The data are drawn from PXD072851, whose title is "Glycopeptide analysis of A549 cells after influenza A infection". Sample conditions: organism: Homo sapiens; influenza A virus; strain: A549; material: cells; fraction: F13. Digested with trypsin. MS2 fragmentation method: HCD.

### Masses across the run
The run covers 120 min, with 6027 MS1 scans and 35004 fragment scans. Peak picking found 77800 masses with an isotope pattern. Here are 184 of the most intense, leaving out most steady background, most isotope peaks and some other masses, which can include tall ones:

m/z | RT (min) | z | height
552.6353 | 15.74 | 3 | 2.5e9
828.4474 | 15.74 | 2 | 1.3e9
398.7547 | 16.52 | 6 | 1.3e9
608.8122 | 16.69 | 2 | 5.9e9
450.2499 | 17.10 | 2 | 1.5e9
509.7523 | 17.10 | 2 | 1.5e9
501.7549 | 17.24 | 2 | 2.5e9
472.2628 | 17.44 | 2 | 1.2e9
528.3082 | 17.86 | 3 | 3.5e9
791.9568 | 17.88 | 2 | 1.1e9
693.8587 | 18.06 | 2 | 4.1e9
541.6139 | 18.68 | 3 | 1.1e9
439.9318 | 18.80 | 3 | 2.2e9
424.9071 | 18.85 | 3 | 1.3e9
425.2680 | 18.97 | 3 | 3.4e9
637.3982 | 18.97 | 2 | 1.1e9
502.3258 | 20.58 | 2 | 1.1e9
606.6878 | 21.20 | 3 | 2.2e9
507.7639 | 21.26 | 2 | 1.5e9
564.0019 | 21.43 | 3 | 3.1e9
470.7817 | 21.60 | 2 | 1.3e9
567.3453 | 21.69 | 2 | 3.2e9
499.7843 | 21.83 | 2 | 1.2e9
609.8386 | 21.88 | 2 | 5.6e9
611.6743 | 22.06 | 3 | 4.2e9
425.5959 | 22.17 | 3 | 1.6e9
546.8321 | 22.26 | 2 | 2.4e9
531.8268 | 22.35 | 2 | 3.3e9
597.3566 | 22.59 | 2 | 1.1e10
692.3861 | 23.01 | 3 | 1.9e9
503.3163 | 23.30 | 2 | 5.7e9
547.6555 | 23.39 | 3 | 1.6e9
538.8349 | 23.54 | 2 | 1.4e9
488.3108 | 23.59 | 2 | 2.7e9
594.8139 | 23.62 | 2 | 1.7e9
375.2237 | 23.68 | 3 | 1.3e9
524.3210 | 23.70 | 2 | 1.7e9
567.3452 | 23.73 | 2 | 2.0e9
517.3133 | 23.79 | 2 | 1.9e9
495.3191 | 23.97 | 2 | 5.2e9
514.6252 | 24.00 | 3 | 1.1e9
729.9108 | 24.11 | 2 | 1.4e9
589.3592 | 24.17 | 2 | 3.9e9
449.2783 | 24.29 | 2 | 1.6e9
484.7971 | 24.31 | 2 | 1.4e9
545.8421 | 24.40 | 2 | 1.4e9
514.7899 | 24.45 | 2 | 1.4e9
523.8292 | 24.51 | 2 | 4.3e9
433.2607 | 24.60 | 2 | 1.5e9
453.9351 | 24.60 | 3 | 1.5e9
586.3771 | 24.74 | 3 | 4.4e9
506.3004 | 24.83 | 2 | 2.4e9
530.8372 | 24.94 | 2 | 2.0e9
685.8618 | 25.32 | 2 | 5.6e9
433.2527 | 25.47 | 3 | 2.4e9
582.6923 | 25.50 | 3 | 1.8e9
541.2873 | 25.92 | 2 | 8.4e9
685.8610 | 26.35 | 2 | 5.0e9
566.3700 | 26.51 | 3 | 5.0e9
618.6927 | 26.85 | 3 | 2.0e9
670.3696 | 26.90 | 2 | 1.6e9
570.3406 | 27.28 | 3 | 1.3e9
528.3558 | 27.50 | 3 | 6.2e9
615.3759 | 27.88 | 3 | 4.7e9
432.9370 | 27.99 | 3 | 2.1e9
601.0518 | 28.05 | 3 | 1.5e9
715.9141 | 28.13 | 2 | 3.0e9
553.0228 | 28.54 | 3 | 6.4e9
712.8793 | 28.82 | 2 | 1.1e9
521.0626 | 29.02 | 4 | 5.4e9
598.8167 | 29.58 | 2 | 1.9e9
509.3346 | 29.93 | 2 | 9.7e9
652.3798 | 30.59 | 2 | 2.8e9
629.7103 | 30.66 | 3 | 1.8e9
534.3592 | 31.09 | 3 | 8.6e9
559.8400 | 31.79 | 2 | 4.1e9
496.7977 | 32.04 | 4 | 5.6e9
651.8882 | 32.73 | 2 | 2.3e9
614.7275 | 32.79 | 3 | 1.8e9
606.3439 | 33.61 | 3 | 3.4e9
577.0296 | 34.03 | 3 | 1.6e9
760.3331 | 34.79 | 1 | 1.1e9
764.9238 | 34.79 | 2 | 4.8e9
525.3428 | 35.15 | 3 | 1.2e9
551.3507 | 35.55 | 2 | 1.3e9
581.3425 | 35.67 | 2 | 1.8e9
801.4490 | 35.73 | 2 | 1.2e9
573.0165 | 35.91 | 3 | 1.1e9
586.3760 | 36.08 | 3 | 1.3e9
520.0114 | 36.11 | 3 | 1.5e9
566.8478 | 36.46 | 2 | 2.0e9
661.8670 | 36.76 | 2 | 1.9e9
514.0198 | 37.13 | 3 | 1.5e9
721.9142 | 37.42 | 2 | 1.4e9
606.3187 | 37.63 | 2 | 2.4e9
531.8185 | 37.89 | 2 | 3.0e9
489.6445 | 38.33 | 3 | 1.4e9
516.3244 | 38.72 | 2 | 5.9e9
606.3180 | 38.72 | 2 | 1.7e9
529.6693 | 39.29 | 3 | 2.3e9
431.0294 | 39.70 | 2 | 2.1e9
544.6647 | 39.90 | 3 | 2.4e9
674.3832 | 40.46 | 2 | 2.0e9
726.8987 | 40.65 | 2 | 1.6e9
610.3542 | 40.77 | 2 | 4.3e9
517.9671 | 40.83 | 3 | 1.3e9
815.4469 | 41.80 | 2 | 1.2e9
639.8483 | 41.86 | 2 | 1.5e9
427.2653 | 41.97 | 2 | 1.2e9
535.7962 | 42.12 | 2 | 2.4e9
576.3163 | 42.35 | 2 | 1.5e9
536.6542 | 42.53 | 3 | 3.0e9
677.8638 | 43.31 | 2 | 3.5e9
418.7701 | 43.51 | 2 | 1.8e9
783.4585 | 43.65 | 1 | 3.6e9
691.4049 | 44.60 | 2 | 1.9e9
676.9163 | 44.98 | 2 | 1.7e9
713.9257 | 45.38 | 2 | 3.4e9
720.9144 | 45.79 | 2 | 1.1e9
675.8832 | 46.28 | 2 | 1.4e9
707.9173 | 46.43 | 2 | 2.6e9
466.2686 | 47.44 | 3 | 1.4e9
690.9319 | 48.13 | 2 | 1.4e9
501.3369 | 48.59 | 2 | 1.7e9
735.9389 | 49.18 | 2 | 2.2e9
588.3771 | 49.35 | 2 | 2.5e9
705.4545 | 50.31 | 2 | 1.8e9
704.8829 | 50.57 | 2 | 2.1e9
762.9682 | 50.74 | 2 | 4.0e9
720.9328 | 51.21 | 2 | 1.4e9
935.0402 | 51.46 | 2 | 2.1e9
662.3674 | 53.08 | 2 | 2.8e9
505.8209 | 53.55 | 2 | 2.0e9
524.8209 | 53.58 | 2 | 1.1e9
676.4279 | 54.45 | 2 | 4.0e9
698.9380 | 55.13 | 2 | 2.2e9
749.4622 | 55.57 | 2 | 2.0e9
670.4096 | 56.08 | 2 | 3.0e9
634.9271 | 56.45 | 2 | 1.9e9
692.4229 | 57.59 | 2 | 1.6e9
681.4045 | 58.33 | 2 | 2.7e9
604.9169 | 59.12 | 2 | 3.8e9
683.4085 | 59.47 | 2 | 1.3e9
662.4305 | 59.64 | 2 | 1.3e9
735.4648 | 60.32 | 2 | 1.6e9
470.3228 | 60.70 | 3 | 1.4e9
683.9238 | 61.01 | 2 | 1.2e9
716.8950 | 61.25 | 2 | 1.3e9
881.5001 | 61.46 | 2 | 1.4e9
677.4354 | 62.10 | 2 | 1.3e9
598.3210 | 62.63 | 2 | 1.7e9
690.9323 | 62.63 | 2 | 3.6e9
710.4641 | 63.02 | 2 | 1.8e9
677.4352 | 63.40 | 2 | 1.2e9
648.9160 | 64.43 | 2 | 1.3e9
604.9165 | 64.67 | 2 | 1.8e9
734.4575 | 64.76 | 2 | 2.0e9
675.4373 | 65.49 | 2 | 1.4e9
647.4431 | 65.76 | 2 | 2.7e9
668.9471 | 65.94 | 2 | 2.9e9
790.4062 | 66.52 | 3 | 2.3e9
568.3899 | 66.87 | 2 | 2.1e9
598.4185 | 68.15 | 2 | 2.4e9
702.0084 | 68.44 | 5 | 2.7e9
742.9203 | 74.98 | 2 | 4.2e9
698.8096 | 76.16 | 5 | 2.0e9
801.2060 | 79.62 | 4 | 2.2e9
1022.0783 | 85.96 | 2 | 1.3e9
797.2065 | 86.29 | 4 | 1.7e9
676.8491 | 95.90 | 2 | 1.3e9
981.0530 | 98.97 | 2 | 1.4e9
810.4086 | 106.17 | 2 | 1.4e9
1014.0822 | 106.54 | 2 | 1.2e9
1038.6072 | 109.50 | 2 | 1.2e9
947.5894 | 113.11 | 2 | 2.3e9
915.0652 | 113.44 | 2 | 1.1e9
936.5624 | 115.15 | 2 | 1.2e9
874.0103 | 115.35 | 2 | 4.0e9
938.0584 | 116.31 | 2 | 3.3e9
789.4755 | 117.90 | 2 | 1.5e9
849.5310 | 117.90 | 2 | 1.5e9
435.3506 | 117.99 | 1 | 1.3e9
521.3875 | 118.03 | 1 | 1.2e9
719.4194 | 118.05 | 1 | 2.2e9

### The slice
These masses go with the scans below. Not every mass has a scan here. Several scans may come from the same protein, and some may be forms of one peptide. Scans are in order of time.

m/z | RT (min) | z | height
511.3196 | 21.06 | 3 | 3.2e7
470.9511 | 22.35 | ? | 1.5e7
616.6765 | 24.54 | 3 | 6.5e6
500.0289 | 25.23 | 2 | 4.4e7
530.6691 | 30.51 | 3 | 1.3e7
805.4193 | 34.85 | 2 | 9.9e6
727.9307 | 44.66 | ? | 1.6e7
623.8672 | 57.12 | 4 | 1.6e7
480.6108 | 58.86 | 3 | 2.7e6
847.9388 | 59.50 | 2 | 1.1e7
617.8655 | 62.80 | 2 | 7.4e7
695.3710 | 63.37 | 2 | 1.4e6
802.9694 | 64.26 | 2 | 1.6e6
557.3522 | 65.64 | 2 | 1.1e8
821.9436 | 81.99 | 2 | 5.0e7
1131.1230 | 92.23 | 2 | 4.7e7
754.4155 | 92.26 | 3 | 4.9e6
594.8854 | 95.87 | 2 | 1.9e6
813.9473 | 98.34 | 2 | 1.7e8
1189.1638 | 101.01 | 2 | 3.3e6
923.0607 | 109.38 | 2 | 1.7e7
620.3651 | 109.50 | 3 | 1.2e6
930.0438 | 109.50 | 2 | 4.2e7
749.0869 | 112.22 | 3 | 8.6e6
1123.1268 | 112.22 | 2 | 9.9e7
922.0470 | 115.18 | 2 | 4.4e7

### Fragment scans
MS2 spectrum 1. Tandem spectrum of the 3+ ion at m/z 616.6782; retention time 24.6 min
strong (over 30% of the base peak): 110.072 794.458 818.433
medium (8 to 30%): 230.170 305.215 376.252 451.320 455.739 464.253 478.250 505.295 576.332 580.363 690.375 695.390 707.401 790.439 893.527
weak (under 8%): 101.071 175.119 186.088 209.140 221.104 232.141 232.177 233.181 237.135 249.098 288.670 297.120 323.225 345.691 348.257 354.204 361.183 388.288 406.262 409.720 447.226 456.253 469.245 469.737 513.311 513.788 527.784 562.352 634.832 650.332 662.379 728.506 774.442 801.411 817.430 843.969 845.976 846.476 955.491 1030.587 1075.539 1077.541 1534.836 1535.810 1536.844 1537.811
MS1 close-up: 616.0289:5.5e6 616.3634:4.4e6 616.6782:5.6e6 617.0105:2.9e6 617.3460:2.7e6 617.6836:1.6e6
Potential peptides:
1. (tmtpro)-AEANQHVVDEK(tmtpro) (99%)
Peak identities: y1 451.320 | y2 580.363 | y3 695.390 | y4 794.458 | y5 893.527 | y6 1030.587 | b1 376.252 | b2 505.295 | b3 576.332 | b4 690.375 | b5 818.433 | b6 955.491 | b6^2 478.250 | b7^2 527.784 | b9^2 634.832 | y2-H2O 562.352 | b5-NH3 801.411 | b6-H2O^2 469.245 | b6-NH3^2 469.737 | a1 348.257 | a4 662.379 | a5 790.439 | AN internal 186.088 | HV-CO internal 209.140 | HV internal 237.135 | Q immonium 101.071 | H immonium 110.072 | tag ion 305.215

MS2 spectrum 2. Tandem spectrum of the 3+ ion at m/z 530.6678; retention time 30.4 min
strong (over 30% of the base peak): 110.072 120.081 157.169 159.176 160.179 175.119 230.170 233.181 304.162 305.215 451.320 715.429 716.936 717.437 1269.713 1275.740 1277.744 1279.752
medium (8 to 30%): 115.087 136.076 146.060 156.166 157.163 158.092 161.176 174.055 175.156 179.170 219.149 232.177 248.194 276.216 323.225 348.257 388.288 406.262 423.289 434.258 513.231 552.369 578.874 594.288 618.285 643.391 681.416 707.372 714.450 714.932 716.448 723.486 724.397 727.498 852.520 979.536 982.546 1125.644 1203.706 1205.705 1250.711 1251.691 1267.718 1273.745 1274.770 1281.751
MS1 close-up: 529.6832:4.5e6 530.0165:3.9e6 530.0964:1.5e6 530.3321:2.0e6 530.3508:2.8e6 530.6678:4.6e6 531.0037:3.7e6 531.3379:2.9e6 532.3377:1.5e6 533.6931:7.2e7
Potential peptides: unassigned

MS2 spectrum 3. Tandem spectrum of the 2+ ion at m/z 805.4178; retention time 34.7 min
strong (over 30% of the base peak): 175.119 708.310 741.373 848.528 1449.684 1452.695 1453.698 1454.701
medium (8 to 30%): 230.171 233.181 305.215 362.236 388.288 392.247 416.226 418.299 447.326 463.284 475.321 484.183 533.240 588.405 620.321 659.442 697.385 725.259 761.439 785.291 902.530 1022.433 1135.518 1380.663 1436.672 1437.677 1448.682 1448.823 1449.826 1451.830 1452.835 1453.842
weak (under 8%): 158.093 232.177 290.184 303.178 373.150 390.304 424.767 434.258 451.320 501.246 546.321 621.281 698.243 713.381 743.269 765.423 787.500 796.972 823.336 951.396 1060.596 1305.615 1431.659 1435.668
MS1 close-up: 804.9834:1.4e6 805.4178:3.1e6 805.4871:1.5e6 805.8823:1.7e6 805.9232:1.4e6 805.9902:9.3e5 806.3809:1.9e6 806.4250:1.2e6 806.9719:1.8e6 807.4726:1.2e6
Potential peptides:
1. (tmtpro)-GILAQDSAC(cam)SQR (99%)
Peak identities: y1 175.119 | y2 303.178 | y5 621.281 | y6 708.310 | y7 823.336 | y8 951.396 | y9 1022.433 | y10 1135.518 | b1 362.236 | b2 475.321 | b3 588.405 | b4 659.442 | b5 787.500 | b6 902.530 | b8 1060.596 | y1-NH3 158.093 | a2 447.326 | tag ion 305.215

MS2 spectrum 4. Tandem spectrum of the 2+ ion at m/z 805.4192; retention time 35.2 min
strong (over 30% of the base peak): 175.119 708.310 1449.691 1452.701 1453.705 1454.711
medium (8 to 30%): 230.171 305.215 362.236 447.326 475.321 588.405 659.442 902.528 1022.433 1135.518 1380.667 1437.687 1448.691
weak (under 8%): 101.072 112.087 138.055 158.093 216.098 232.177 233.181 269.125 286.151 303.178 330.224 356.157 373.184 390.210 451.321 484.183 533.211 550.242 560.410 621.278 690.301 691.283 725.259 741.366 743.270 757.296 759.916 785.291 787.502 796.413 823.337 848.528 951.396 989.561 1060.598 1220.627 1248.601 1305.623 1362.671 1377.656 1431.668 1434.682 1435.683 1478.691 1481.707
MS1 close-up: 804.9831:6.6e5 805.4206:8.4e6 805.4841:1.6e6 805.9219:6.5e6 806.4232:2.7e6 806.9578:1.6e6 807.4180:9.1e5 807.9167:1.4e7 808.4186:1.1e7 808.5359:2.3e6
The same precursor as scan 3. Recurring here: that scan's y1, y2, y5, y6, y7, y8, y9 and y10.
Potential peptides:
1. (tmtpro)-GILAQDSAC(cam)SQR (99%)
Peak identities: y1 175.119 | y2 303.178 | y3 390.210 | y4 550.242 | y5 621.278 | y6 708.310 | y7 823.337 | y8 951.396 | y9 1022.433 | y10 1135.518 | y11 1248.601 | b1 362.236 | b2 475.321 | b3 588.405 | b4 659.442 | b5 787.502 | b6 902.528 | b7 989.561 | b8 1060.598 | b9 1220.627 | y1-NH3 158.093 | y2-NH3 286.151 | y3-NH3 373.184 | y4-NH3 533.211 | y6-H2O 690.301 | y6-NH3 691.283 | a2 447.326 | a3 560.410 | parent-H2O^2 796.413 | SQ internal 216.098 | Q immonium 101.072 | R-NH3 immonium 112.087 | tag ion 305.215

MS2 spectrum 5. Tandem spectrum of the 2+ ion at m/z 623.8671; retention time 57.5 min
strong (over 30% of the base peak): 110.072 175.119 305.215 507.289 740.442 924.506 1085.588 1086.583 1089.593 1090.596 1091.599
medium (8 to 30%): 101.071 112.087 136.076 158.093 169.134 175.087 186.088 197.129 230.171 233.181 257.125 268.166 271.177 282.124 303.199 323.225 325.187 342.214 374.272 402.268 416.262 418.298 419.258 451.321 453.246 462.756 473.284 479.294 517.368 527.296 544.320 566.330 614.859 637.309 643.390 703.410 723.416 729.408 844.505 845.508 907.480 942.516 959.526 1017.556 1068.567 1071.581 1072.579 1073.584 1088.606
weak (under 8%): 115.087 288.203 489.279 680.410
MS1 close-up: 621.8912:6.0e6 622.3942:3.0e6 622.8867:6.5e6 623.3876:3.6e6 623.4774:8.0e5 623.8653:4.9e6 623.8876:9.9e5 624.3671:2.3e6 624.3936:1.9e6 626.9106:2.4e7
Potential peptides:
1. (tmtpro)-W(ox)PVAGQIR (90%)
Peak identities: y1 175.119 | y2 288.203 | y3 416.262 | y4 473.284 | y5 544.320 | y6 643.390 | y7 740.442 | b1 507.289 | b3 703.410 | b6 959.526 | y1-NH3 158.093 | y2-NH3 271.177 | y5-NH3 527.296 | y7-NH3 723.416 | a1 479.294 | parent-H2O^2 614.859 | AGQ internal 257.125 | PVA internal 268.166 | PVAG internal 325.187 | PVAGQ internal 453.246 | PVAGQI internal 566.330 | Q immonium 101.071 | R-NH3 immonium 112.087 | tag ion 305.215

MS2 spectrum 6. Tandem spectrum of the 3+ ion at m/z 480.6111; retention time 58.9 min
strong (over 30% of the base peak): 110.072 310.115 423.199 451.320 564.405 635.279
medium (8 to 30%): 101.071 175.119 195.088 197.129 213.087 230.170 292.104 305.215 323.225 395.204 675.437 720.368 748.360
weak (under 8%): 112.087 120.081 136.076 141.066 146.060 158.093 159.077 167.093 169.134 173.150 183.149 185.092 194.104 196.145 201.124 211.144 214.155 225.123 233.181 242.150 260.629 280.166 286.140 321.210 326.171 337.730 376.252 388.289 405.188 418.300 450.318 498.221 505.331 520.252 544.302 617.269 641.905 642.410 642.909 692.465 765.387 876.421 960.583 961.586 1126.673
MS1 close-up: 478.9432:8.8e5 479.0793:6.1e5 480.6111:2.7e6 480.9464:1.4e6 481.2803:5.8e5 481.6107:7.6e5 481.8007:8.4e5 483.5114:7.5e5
Potential peptides:
1. HGDLPDIQIK(tmtpro) (99%)
Peak identities: y1 451.320 | y2 564.405 | y3 692.465 | b2 195.088 | b3 310.115 | b4 423.199 | b5 520.252 | b5^2 260.629 | b6 635.279 | b7 748.360 | b8 876.421 | y3-NH3 675.437 | b3-H2O 292.104 | b4-H2O 405.188 | b6-H2O 617.269 | a2 167.093 | a4 395.204 | a7 720.368 | LP-CO internal 183.149 | PD-CO internal 185.092 | LP internal 211.144 | PD internal 213.087 | IQ-CO internal 214.155 | IQ internal 242.150 | GDL internal 286.140 | DLP internal 326.171 | Q immonium 101.071 | H immonium 110.072 | tag ion 305.215

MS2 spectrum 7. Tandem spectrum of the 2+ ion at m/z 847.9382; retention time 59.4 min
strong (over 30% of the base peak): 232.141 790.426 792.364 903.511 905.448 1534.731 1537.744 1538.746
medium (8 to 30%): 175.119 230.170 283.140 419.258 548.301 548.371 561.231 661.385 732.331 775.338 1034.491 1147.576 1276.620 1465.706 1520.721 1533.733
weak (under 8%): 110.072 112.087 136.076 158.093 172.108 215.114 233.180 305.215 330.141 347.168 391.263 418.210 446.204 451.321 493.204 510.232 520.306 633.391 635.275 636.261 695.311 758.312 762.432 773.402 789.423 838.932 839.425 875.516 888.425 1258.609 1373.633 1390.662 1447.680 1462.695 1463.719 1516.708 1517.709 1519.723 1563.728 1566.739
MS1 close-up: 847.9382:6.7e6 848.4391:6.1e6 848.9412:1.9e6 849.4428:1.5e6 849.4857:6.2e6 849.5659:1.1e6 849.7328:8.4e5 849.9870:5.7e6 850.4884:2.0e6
Potential peptides:
1. (tmtpro)-NELEIPGQYDGR (99%)
Peak identities: y1 175.119 | y2 232.141 | y3 347.168 | y4 510.232 | y6 695.311 | y7 792.364 | y8 905.448 | y9 1034.491 | y10 1147.576 | y11 1276.620 | b1 419.258 | b2 548.301 | b3 661.385 | b4 790.426 | b5 903.511 | y1-NH3 158.093 | y2-NH3 215.114 | y3-NH3 330.141 | y4-NH3 493.204 | y7-NH3 775.338 | y8-NH3 888.425 | y11-H2O 1258.609 | b4-NH3 773.402 | a1 391.263 | a2 520.306 | a3 633.391 | a4 762.432 | a5 875.516 | parent-H2O^2 838.932 | parent-NH3^2 839.425 | PGQ internal 283.140 | PGQY internal 446.204 | PGQYD internal 561.231 | R-NH3 immonium 112.087 | Y immonium 136.076 | tag ion 305.215

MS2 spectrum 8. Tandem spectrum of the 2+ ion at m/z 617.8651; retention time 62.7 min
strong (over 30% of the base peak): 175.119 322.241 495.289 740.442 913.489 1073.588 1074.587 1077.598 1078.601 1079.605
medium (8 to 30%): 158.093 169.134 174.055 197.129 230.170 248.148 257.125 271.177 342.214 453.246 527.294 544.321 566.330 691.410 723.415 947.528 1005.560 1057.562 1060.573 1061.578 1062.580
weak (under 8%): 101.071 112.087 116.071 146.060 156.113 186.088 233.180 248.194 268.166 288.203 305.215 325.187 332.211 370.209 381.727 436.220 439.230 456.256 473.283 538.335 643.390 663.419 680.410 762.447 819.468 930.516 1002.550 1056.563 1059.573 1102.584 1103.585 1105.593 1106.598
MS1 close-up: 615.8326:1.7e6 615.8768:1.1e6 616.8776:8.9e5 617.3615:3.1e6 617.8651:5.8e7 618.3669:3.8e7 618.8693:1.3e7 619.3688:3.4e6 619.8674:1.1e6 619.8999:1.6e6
Relative to scan 5, the neutral mass is about 12.00 Da lighter. Recurring here: that scan's y1, y2, y4, y5, y6 and y7. Shifted by that mass: that scan's b1 to 495.289, b3 to 691.410, b6 to 947.528.
Potential peptides:
1. (tmtpro)-W(kyn)PVAGQIR (90%)
Peak identities: y1 175.119 | y2 288.203 | y4 473.283 | y5 544.321 | y6 643.390 | y7 740.442 | b1 495.289 | b3 691.410 | b4 762.447 | b5 819.468 | b6 947.528 | y1-NH3 158.093 | y2-NH3 271.177 | y4-NH3 456.256 | y5-NH3 527.294 | y7-NH3 723.415 | a3 663.419 | AGQ internal 257.125 | PVA internal 268.166 | PVAG internal 325.187 | AGQI internal 370.209 | PVAGQ internal 453.246 | PVAGQI internal 566.330 | Q immonium 101.071 | R-NH3 immonium 112.087 | tag ion 305.215

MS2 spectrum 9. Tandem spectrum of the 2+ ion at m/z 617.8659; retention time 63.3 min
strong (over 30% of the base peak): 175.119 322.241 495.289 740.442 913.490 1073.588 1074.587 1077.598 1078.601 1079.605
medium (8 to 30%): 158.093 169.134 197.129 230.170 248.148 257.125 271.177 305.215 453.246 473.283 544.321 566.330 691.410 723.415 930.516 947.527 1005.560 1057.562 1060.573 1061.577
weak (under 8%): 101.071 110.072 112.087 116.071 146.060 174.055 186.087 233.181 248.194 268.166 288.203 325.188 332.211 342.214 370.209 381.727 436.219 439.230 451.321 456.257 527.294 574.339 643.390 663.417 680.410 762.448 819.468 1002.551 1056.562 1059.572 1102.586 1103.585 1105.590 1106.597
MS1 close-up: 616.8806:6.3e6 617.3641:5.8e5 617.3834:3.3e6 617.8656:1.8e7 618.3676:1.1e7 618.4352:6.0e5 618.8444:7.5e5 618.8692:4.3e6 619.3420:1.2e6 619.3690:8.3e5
The same precursor as scan 8. Shared peaks include scan 8's b5, b6, y1, y2, y4, y5, y6 and y7.
Potential peptides:
1. (tmtpro)-W(kyn)PVAGQIR (90%)
Peak identities: y1 175.119 | y2 288.203 | y4 473.283 | y5 544.321 | y6 643.390 | y7 740.442 | b1 495.289 | b3 691.410 | b4 762.448 | b5 819.468 | b6 947.527 | y1-NH3 158.093 | y2-NH3 271.177 | y4-NH3 456.257 | y5-NH3 527.294 | y7-NH3 723.415 | a3 663.417 | AGQ internal 257.125 | PVA internal 268.166 | PVAG internal 325.188 | AGQI internal 370.209 | PVAGQ internal 453.246 | PVAGQI internal 566.330 | Q immonium 101.071 | R-NH3 immonium 112.087 | tag ion 305.215

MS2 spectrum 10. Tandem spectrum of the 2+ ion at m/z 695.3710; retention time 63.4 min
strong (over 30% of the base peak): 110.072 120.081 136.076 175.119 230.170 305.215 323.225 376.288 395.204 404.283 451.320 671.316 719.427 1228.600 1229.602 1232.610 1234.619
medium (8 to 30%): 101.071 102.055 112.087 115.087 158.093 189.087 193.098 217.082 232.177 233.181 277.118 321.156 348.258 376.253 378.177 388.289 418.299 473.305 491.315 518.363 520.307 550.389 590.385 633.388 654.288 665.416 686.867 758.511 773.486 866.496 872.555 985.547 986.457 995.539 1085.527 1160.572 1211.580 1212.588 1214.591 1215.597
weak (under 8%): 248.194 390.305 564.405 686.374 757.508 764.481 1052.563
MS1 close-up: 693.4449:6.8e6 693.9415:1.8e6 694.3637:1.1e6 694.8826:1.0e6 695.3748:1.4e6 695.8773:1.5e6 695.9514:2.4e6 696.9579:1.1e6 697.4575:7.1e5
Potential peptides:
1. (tmtpro)-VSVEFEGYR (99%)
Peak identities: y1 175.119 | y3 395.204 | y5 671.316 | y8 986.457 | b1 404.283 | b2 491.315 | b3 590.385 | b4 719.427 | b5 866.496 | b6 995.539 | b7 1052.563 | y1-NH3 158.093 | y2-NH3 321.156 | y3-NH3 378.177 | y5-NH3 654.288 | b2-H2O 473.305 | a1 376.288 | E immonium 102.055 | R-NH3 immonium 112.087 | F immonium 120.081 | Y immonium 136.076 | tag ion 305.215

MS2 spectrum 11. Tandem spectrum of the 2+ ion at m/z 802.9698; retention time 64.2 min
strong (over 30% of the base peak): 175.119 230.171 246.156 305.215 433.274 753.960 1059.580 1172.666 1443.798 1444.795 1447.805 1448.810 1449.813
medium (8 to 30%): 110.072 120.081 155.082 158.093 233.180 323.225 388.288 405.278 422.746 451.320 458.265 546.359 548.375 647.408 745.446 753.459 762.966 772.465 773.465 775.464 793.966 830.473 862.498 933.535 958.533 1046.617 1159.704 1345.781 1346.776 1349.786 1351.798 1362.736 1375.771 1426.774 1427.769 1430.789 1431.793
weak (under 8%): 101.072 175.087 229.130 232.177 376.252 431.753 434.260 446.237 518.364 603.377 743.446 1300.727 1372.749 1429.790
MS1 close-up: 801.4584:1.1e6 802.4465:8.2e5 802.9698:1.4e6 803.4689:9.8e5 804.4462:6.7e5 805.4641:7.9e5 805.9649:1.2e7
Potential peptides:
1. (tmtpro)-QITQSALLAEAR (99%)
Peak identities: y1 175.119 | y2 246.156 | y4 446.237 | y7 743.446 | y8 830.473 | y9 958.533 | y10 1059.580 | y11 1172.666 | b1 433.274 | b2 546.359 | b3 647.408 | b4 775.464 | b5 862.498 | b6 933.535 | b7 1046.617 | b8 1159.704 | y1-NH3 158.093 | y2-NH3 229.130 | a1 405.278 | a2 518.364 | parent-H2O^2 793.966 | Q immonium 101.072 | tag ion 305.215

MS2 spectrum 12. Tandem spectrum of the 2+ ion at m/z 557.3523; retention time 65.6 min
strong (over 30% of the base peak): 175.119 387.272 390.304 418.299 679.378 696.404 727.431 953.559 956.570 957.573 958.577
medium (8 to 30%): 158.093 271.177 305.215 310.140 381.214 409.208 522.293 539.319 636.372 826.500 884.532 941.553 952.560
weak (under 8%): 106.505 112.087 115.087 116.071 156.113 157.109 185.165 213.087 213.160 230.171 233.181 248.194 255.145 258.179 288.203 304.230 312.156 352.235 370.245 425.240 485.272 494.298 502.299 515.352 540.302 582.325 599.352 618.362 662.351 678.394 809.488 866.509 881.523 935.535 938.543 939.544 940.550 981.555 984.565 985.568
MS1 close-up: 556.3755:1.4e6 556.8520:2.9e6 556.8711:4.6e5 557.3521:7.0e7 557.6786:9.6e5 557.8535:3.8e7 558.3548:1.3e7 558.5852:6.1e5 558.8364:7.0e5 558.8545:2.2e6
Potential peptides:
1. (tmtpro)-LPPDVLR (99%)
Peak identities: y1 175.119 | y2 288.203 | y3 387.272 | y4 502.299 | y5 599.352 | y6 696.404 | b1 418.299 | b2 515.352 | b4 727.431 | b5 826.500 | y1-H2O 157.109 | y1-NH3 158.093 | y2-NH3 271.177 | y3-NH3 370.245 | y4-NH3 485.272 | y5-NH3 582.325 | y6-H2O 678.394 | y6-NH3 679.378 | a1 390.304 | VL-CO internal 185.165 | PD internal 213.087 | VL internal 213.160 | PPD internal 310.140 | PDV internal 312.156 | PPDV internal 409.208 | PDVL internal 425.240 | PPDVL internal 522.293 | R-NH3 immonium 112.087 | tag ion 305.215

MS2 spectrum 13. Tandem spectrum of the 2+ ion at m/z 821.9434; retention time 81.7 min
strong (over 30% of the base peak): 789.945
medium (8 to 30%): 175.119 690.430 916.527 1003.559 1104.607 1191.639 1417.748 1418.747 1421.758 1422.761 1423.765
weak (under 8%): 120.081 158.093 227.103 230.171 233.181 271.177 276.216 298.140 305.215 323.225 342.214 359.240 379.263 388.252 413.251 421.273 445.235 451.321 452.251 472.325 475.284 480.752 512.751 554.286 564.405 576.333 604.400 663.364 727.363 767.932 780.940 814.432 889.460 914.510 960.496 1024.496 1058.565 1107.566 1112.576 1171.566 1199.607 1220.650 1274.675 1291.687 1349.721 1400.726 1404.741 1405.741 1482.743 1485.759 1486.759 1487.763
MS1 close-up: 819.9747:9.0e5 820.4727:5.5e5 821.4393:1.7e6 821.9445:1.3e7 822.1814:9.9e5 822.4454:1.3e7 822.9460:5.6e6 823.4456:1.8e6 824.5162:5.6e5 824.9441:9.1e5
Potential peptides:
1. (tmtpro)-M(ox)STSPEAFLALR (99%)
Peak identities: y1 175.119 | y3 359.240 | y4 472.325 | y6 690.430 | y8 916.527 | y9 1003.559 | y10 1104.607 | y11 1191.639 | b1 452.251 | b4 727.363 | b7 1024.496 | b8 1171.566 | y1-NH3 158.093 | y2-NH3 271.177 | y3-NH3 342.214 | b2-CH4SO 475.284 | b3-CH4SO 576.333 | b4-CH4SO 663.364 | b6-CH4SO 889.460 | b7-CH4SO 960.496 | b8-CH4SO 1107.566 | b9-CH4SO 1220.650 | b10-CH4SO 1291.687 | parent-CH4SO^2 789.945 | PEA internal 298.140 | F immonium 120.081 | tag ion 305.215

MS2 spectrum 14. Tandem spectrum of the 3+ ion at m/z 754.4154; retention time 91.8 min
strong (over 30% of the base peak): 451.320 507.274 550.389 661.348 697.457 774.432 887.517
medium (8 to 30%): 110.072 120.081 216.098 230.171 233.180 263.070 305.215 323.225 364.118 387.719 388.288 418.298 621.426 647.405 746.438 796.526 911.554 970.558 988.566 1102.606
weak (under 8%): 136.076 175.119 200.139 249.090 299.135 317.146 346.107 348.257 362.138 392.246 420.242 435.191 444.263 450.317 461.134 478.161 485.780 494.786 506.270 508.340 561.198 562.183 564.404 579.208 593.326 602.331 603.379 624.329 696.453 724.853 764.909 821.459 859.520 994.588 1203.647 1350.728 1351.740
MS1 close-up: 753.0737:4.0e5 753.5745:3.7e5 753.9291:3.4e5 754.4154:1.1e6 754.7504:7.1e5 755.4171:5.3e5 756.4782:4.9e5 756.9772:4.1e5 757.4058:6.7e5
Potential peptides:
1. (tmtpro)-SDPGLLTNTM(ox)DVFVK(tmtpro) (99%)
Peak identities: y1 451.320 | y2 550.389 | y3 697.457 | y4 796.526 | y5 911.554 | b1 392.246 | b2 507.274 | b4 661.348 | b5 774.432 | b6 887.517 | b7 988.566 | b8 1102.606 | b9 1203.647 | y6-CH4SO 994.588 | b7-H2O 970.558 | a5 746.438 | a6 859.520 | TN internal 216.098 | TM(ox) internal 249.090 | M(ox)D internal 263.070 | TNT-H2O internal 299.135 | TNT internal 317.146 | TM(ox)D-H2O internal 346.107 | M(ox)DV internal 362.138 | TM(ox)D internal 364.118 | NTM(ox)D internal 478.161 | F immonium 120.081 | tag ion 305.215

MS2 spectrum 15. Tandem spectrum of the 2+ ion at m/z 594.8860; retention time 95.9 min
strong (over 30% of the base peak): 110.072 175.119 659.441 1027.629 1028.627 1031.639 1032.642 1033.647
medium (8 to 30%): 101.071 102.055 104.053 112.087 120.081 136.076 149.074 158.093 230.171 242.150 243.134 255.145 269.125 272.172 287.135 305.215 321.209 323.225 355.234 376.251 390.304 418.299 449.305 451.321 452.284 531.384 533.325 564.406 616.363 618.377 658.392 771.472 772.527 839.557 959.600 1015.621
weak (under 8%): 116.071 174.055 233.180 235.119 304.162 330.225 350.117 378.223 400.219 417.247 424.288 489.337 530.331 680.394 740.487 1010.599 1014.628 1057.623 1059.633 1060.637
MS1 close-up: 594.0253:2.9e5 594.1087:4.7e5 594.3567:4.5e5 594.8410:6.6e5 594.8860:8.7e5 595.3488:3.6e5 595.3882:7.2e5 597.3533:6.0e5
Potential peptides:
1. (tmtpro)-LLQIIER (99%)
Peak identities: y1 175.119 | y2 304.162 | y3 417.247 | y4 530.331 | y5 658.392 | y6 771.472 | b1 418.299 | b2 531.384 | b3 659.441 | b4 772.527 | y1-NH3 158.093 | y2-NH3 287.135 | y3-NH3 400.219 | a1 390.304 | LQI internal 355.234 | Q immonium 101.071 | E immonium 102.055 | R-NH3 immonium 112.087 | tag ion 305.215

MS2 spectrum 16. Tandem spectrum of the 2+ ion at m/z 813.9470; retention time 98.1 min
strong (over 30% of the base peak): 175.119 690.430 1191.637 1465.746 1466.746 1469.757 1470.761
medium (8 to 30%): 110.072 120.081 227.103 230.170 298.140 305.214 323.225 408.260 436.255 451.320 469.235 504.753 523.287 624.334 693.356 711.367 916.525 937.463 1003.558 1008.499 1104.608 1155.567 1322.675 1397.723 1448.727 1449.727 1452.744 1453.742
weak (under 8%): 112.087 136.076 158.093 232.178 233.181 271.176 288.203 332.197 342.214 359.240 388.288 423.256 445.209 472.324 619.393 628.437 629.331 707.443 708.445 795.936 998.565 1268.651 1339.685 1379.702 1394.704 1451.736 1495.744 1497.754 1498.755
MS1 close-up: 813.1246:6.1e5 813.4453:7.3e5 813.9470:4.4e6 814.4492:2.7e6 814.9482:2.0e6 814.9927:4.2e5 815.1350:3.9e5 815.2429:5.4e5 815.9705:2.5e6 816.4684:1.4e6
Relative to scan 13, the neutral mass is about 15.99 Da lighter. The peaks in common include scan 13's y1, y3, y4, y6, y8, y9, y10 and y11. Shifted by that mass: that scan's b1 to 436.255, b4 to 711.367, b7 to 1008.499, b8 to 1155.567.
Potential peptides:
1. (tmtpro)-MSTSPEAFLALR (99%)
Peak identities: y1 175.119 | y2 288.203 | y3 359.240 | y4 472.324 | y5 619.393 | y6 690.430 | y8 916.525 | y9 1003.558 | y10 1104.608 | y11 1191.637 | b1 436.255 | b2 523.287 | b3 624.334 | b4 711.367 | b6 937.463 | b7 1008.499 | b8 1155.567 | b9 1268.651 | b10 1339.685 | y1-NH3 158.093 | y2-NH3 271.176 | y3-NH3 342.214 | b4-H2O 693.356 | a1 408.260 | PE internal 227.103 | PEA internal 298.140 | AFL internal 332.197 | PEAF internal 445.209 | PEAFLA internal 629.331 | R-NH3 immonium 112.087 | F immonium 120.081 | tag ion 305.214

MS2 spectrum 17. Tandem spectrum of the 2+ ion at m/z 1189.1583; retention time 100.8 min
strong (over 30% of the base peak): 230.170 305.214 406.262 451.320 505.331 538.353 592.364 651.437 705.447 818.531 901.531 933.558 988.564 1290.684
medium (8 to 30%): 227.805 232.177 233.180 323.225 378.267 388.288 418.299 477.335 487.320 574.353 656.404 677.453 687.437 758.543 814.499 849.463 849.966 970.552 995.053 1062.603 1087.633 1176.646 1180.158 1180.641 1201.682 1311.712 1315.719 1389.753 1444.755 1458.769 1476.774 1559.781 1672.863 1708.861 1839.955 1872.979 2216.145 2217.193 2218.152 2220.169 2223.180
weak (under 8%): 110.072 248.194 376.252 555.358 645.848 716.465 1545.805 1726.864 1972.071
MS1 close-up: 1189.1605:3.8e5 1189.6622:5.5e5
Potential peptides:
1. (tmtpro)-TVSLLDENNVSSYLSK(tmtpro) (99%)
Peak identities: y1 451.320 | y2 538.353 | y3 651.437 | y4 814.499 | y5 901.531 | y6 988.564 | y7 1087.633 | y8 1201.682 | y9 1315.719 | y10 1444.755 | y11 1559.781 | y12 1672.863 | y14 1872.979 | y15 1972.071 | b1 406.262 | b2 505.331 | b3 592.364 | b4 705.447 | b5 818.531 | b6 933.558 | b7 1062.603 | b8 1176.646 | b9 1290.684 | b10 1389.753 | b11 1476.774 | b14 1839.955 | y6-H2O 970.552 | b2-H2O 487.320 | b3-H2O 574.353 | b4-H2O 687.437 | b11-H2O 1458.769 | b12-H2O 1545.805 | b13-H2O 1708.861 | a1 378.267 | a2 477.335 | a4 677.453 | parent-H2O^2 1180.158 | parent-NH3^2 1180.641 | tag ion 305.214

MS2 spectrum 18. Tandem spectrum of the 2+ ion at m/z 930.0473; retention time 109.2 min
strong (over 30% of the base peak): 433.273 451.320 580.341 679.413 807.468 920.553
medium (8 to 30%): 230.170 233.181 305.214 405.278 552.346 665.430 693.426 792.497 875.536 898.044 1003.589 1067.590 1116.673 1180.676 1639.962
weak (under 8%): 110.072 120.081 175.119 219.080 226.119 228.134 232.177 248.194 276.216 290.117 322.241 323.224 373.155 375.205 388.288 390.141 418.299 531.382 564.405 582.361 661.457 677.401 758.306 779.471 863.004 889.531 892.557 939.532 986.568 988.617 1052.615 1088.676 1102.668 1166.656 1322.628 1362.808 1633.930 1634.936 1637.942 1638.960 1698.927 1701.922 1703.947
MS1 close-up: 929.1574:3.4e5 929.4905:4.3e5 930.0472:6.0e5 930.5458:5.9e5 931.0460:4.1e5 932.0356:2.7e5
Potential peptides:
1. (tmtpro)-QFINLM(ox)LPMK(tmtpro) (99%)
Peak identities: y1 451.320 | y2 582.361 | y3 679.413 | y4 792.497 | y5 939.532 | y6 1052.615 | y7 1166.656 | b1 433.273 | b2 580.341 | b3 693.426 | b4 807.468 | b5 920.553 | b6 1067.590 | b7 1180.676 | y5-CH4SO 875.536 | y6-CH4SO 988.617 | y7-CH4SO 1102.668 | y9-CH4SO 1362.808 | b6-CH4SO 1003.589 | b7-CH4SO 1116.673 | a1 405.278 | a2 552.346 | a3 665.430 | a4 779.471 | a5 892.557 | parent-CH4SO^2 898.044 | IN internal 228.134 | FIN internal 375.205 | F immonium 120.081 | tag ion 305.214

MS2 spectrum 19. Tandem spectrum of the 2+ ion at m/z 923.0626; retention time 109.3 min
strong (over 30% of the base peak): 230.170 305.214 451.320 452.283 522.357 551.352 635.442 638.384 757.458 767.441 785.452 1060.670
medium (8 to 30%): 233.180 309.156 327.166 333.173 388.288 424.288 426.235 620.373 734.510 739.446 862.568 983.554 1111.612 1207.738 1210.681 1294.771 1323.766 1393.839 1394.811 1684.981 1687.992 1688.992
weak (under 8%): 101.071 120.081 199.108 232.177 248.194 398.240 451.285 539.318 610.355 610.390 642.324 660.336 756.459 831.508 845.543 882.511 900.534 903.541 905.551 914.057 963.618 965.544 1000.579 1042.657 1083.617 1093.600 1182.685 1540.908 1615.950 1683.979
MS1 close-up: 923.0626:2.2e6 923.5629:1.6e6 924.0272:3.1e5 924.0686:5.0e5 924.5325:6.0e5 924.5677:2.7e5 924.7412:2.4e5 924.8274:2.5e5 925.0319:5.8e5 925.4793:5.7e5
Potential peptides:
1. (tmtpro)-FVSFPTQVLAK(tmtpro) (99%)
Peak identities: y1 451.320 | y2 522.357 | y3 635.442 | y4 734.510 | y5 862.568 | y6 963.618 | y7 1060.670 | y8 1207.738 | y9 1294.771 | y10 1393.839 | b1 452.283 | b2 551.352 | b3 638.384 | b4 785.452 | b5 882.511 | b6 983.554 | b7 1111.612 | b8 1210.681 | b9 1323.766 | b10 1394.811 | y5-NH3 845.543 | y7-H2O 1042.657 | b3-H2O 620.373 | b4-H2O 767.441 | b6-H2O 965.544 | b7-H2O 1093.600 | a1 424.288 | a3 610.390 | a4 757.458 | a7 1083.617 | a8 1182.685 | parent-H2O^2 914.057 | PT internal 199.108 | PTQ-H2O internal 309.156 | PTQ internal 327.166 | PTQV internal 426.235 | PTQVL internal 539.318 | PTQVLA internal 610.355 | Q immonium 101.071 | F immonium 120.081 | tag ion 305.214

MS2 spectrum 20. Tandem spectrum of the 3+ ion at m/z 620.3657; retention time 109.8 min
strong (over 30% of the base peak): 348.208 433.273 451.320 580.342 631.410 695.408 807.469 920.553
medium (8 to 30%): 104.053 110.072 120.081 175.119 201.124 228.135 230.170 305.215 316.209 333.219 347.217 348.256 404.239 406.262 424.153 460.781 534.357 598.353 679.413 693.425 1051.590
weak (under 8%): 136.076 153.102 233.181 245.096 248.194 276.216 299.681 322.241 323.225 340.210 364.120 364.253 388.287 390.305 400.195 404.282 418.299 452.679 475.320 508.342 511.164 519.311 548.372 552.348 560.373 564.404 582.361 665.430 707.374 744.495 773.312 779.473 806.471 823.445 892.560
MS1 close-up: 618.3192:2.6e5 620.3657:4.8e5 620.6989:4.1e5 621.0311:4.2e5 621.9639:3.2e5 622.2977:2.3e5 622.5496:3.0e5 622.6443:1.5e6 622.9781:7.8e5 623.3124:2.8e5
The same neutral mass as scan 18, at another charge. A modification may sit on another residue here, which would move the fragments between the two sites. The peaks in common include that scan's b1, b2, b3, b4, b5 and y1.
Potential peptides:
1. (tmtpro)-QFINLMLPM(ox)K(tmtpro) (98%)
Peak identities: y1 451.320 | y2 598.353 | y2^2 299.681 | y3 695.408 | y3^2 348.208 | b1 433.273 | b2 580.342 | b3 693.425 | b4 807.469 | b5 920.553 | b6 1051.590 | y2-CH4SO 534.357 | y3-CH4SO 631.410 | y3-CH4SO^2 316.209 | y4-CH4SO 744.495 | a2 552.348 | a3 665.430 | a4 779.473 | a5 892.560 | IN internal 228.135 | PM(ox) internal 245.096 | M immonium 104.053 | F immonium 120.081 | tag ion 305.215

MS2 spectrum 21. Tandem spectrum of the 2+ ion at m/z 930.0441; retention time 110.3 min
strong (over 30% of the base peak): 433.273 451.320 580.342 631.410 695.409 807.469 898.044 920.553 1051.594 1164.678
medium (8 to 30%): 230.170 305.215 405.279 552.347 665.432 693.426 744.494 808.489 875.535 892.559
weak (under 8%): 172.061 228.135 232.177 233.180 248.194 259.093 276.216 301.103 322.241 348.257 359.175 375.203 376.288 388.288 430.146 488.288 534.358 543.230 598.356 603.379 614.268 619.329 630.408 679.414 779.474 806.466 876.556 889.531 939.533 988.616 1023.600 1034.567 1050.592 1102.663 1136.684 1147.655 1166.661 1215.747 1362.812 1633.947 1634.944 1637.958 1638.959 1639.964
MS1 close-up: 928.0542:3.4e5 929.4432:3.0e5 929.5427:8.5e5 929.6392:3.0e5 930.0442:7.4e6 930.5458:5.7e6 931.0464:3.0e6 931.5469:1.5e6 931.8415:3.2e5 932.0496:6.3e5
Same neutral mass as scan 20, at another charge and at about the same time. Shared peaks include scan 20's b2, b3, b4, b5, b6, y1, y2 and y3.
Potential peptides:
1. (tmtpro)-QFINLMLPM(ox)K(tmtpro) (99%)
Peak identities: y1 451.320 | y2 598.356 | y3 695.409 | y4 808.489 | y5 939.533 | y7 1166.661 | b1 433.273 | b2 580.342 | b3 693.426 | b4 807.469 | b5 920.553 | b6 1051.594 | b7 1164.678 | y2-CH4SO 534.358 | y3-CH4SO 631.410 | y4-CH4SO 744.494 | y5-CH4SO 875.535 | y6-CH4SO 988.616 | y7-CH4SO 1102.663 | y8-CH4SO 1215.747 | y9-CH4SO 1362.812 | b6-NH3 1034.567 | b7-NH3 1147.655 | a1 405.279 | a2 552.347 | a3 665.432 | a4 779.474 | a5 892.559 | a6 1023.600 | a7 1136.684 | parent-CH4SO^2 898.044 | IN internal 228.135 | NLM internal 359.175 | FIN internal 375.203 | FINL internal 488.288 | tag ion 305.215

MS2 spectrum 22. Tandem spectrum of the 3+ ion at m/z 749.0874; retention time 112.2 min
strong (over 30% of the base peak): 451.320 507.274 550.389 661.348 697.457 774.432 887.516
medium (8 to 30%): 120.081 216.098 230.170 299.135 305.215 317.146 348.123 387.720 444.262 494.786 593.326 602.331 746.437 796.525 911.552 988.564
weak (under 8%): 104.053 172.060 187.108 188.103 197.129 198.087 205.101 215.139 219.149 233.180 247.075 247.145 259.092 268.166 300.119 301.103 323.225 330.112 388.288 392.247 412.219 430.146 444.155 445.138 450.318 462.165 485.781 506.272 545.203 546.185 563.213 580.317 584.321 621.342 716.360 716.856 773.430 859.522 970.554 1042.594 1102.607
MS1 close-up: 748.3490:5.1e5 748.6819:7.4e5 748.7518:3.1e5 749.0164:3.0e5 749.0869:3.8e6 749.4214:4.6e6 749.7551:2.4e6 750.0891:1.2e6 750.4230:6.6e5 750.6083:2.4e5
Relative to scan 14, the neutral mass is about 15.98 Da lighter. Recurring here: that scan's b6, b7, b8, y1, y2, y3, y4 and y5.
Potential peptides:
1. (tmtpro)-SDPGLLTNTMDVFVK(tmtpro) (99%)
Peak identities: y1 451.320 | y2 550.389 | y3 697.457 | y4 796.525 | y5 911.552 | y6 1042.594 | b1 392.247 | b2 507.274 | b4 661.348 | b5 774.432 | b6 887.516 | b7 988.564 | b8 1102.607 | b7-H2O 970.554 | a5 746.437 | a6 859.522 | TN-CO internal 188.103 | LT-H2O internal 197.129 | TN-H2O internal 198.087 | LT internal 215.139 | TN internal 216.098 | VF-CO internal 219.149 | MD internal 247.075 | VF internal 247.145 | PGL internal 268.166 | TNT-H2O internal 299.135 | TNT internal 317.146 | TMD-H2O internal 330.112 | TMD internal 348.123 | NTMD internal 462.165 | M immonium 104.053 | F immonium 120.081 | tag ion 305.215

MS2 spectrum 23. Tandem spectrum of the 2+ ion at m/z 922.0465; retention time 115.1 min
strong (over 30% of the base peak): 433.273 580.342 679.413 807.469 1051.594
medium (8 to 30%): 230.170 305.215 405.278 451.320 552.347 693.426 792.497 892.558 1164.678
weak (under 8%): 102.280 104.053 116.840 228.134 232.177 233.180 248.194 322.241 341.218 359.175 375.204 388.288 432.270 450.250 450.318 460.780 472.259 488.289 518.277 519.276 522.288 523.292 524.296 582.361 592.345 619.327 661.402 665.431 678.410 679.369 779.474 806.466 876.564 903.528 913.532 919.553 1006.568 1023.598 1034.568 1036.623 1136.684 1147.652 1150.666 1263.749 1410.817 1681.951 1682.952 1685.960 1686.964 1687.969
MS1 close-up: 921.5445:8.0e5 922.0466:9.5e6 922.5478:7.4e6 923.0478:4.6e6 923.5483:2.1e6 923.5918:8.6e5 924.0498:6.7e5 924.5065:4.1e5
Against scan 21, this peptide measures about 16.00 Da lighter. Recurring here: scan 21's b1, b2, b3, b4, b6, b7 and y1. Moved by the same mass: scan 21's y2 to 582.361, y3 to 679.413, y4 to 792.497, y7 to 1150.666.
Potential peptides:
1. (tmtpro)-QFINLMLPMK(tmtpro) (99%)
Peak identities: y1 451.320 | y2 582.361 | y3 679.413 | y4 792.497 | y6 1036.623 | y7 1150.666 | y8 1263.749 | y9 1410.817 | b1 433.273 | b2 580.342 | b3 693.426 | b4 807.469 | b6 1051.594 | b7 1164.678 | y3-H2O 661.402 | b5-NH3 903.528 | b6-NH3 1034.568 | b7-NH3 1147.652 | a1 405.278 | a2 552.347 | a3 665.431 | a4 779.474 | a6 1023.598 | a7 1136.684 | parent-NH3^2 913.532 | IN internal 228.134 | INL internal 341.218 | NLM internal 359.175 | FIN internal 375.204 | INLM internal 472.259 | FINL internal 488.289 | M immonium 104.053 | tag ion 305.215

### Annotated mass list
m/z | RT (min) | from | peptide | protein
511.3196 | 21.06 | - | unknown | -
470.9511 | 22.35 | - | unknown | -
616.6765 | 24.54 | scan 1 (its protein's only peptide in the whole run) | (tmtpro)-AEANQHVVDEK(tmtpro) | RGS19 (rests on one peptide)
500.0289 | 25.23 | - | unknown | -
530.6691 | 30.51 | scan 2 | unknown | -
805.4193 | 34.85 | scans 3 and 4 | (tmtpro)-GILAQDSAC(cam)SQR | PRKDC
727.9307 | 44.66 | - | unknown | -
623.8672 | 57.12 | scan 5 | (tmtpro)-W(ox)PVAGQIR | PRKDC
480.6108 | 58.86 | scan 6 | HGDLPDIQIK(tmtpro) | PRKDC
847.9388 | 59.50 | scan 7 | (tmtpro)-NELEIPGQYDGR | PRKDC
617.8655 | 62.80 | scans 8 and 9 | (tmtpro)-W(kyn)PVAGQIR | PRKDC
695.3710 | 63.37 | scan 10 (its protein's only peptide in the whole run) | (tmtpro)-VSVEFEGYR | TRMT1L (rests on one peptide)
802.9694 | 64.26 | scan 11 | (tmtpro)-QITQSALLAEAR | PRKDC
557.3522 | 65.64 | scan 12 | (tmtpro)-LPPDVLR | PRKDC
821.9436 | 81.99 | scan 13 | (tmtpro)-M(ox)STSPEAFLALR | PRKDC
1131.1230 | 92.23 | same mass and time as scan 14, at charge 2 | (tmtpro)-SDPGLLTNTM(ox)DVFVK(tmtpro) | PRKDC
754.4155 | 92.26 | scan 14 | (tmtpro)-SDPGLLTNTM(ox)DVFVK(tmtpro) | PRKDC
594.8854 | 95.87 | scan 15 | (tmtpro)-LLQIIER | PRKDC
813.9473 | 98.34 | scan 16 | (tmtpro)-MSTSPEAFLALR | PRKDC
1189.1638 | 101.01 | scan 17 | (tmtpro)-TVSLLDENNVSSYLSK(tmtpro) | PRKDC
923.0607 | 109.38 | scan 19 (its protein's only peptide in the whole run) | (tmtpro)-FVSFPTQVLAK(tmtpro) | SLC35B2 (rests on one peptide)
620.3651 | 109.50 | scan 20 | (tmtpro)-QFINLMLPM(ox)K(tmtpro) | PRKDC
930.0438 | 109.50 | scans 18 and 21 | (tmtpro)-QFINLM(ox)LPMK(tmtpro) | PRKDC
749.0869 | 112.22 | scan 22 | (tmtpro)-SDPGLLTNTMDVFVK(tmtpro) | PRKDC
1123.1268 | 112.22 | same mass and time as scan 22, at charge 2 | (tmtpro)-SDPGLLTNTMDVFVK(tmtpro) | PRKDC
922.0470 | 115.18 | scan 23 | (tmtpro)-QFINLMLPMK(tmtpro) | PRKDC

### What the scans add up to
- Scans 3, 4, 5, 6, 7, 8, 9, 11, 12, 13, 14, 15, 16, 17, 18, 20, 21, 22 and 23: 11 peptides of DNA-dependent protein kinase catalytic subunit (PRKDC, P78527). These scans cover residues 2629-2636, 2777-2786, 2916-2922, 2951-2962, 3303-3318, 3468-3474, 3697-3708, 3773-3784, 3890-3901, 3966-3975 and 3993-4007 of its 4128 residues.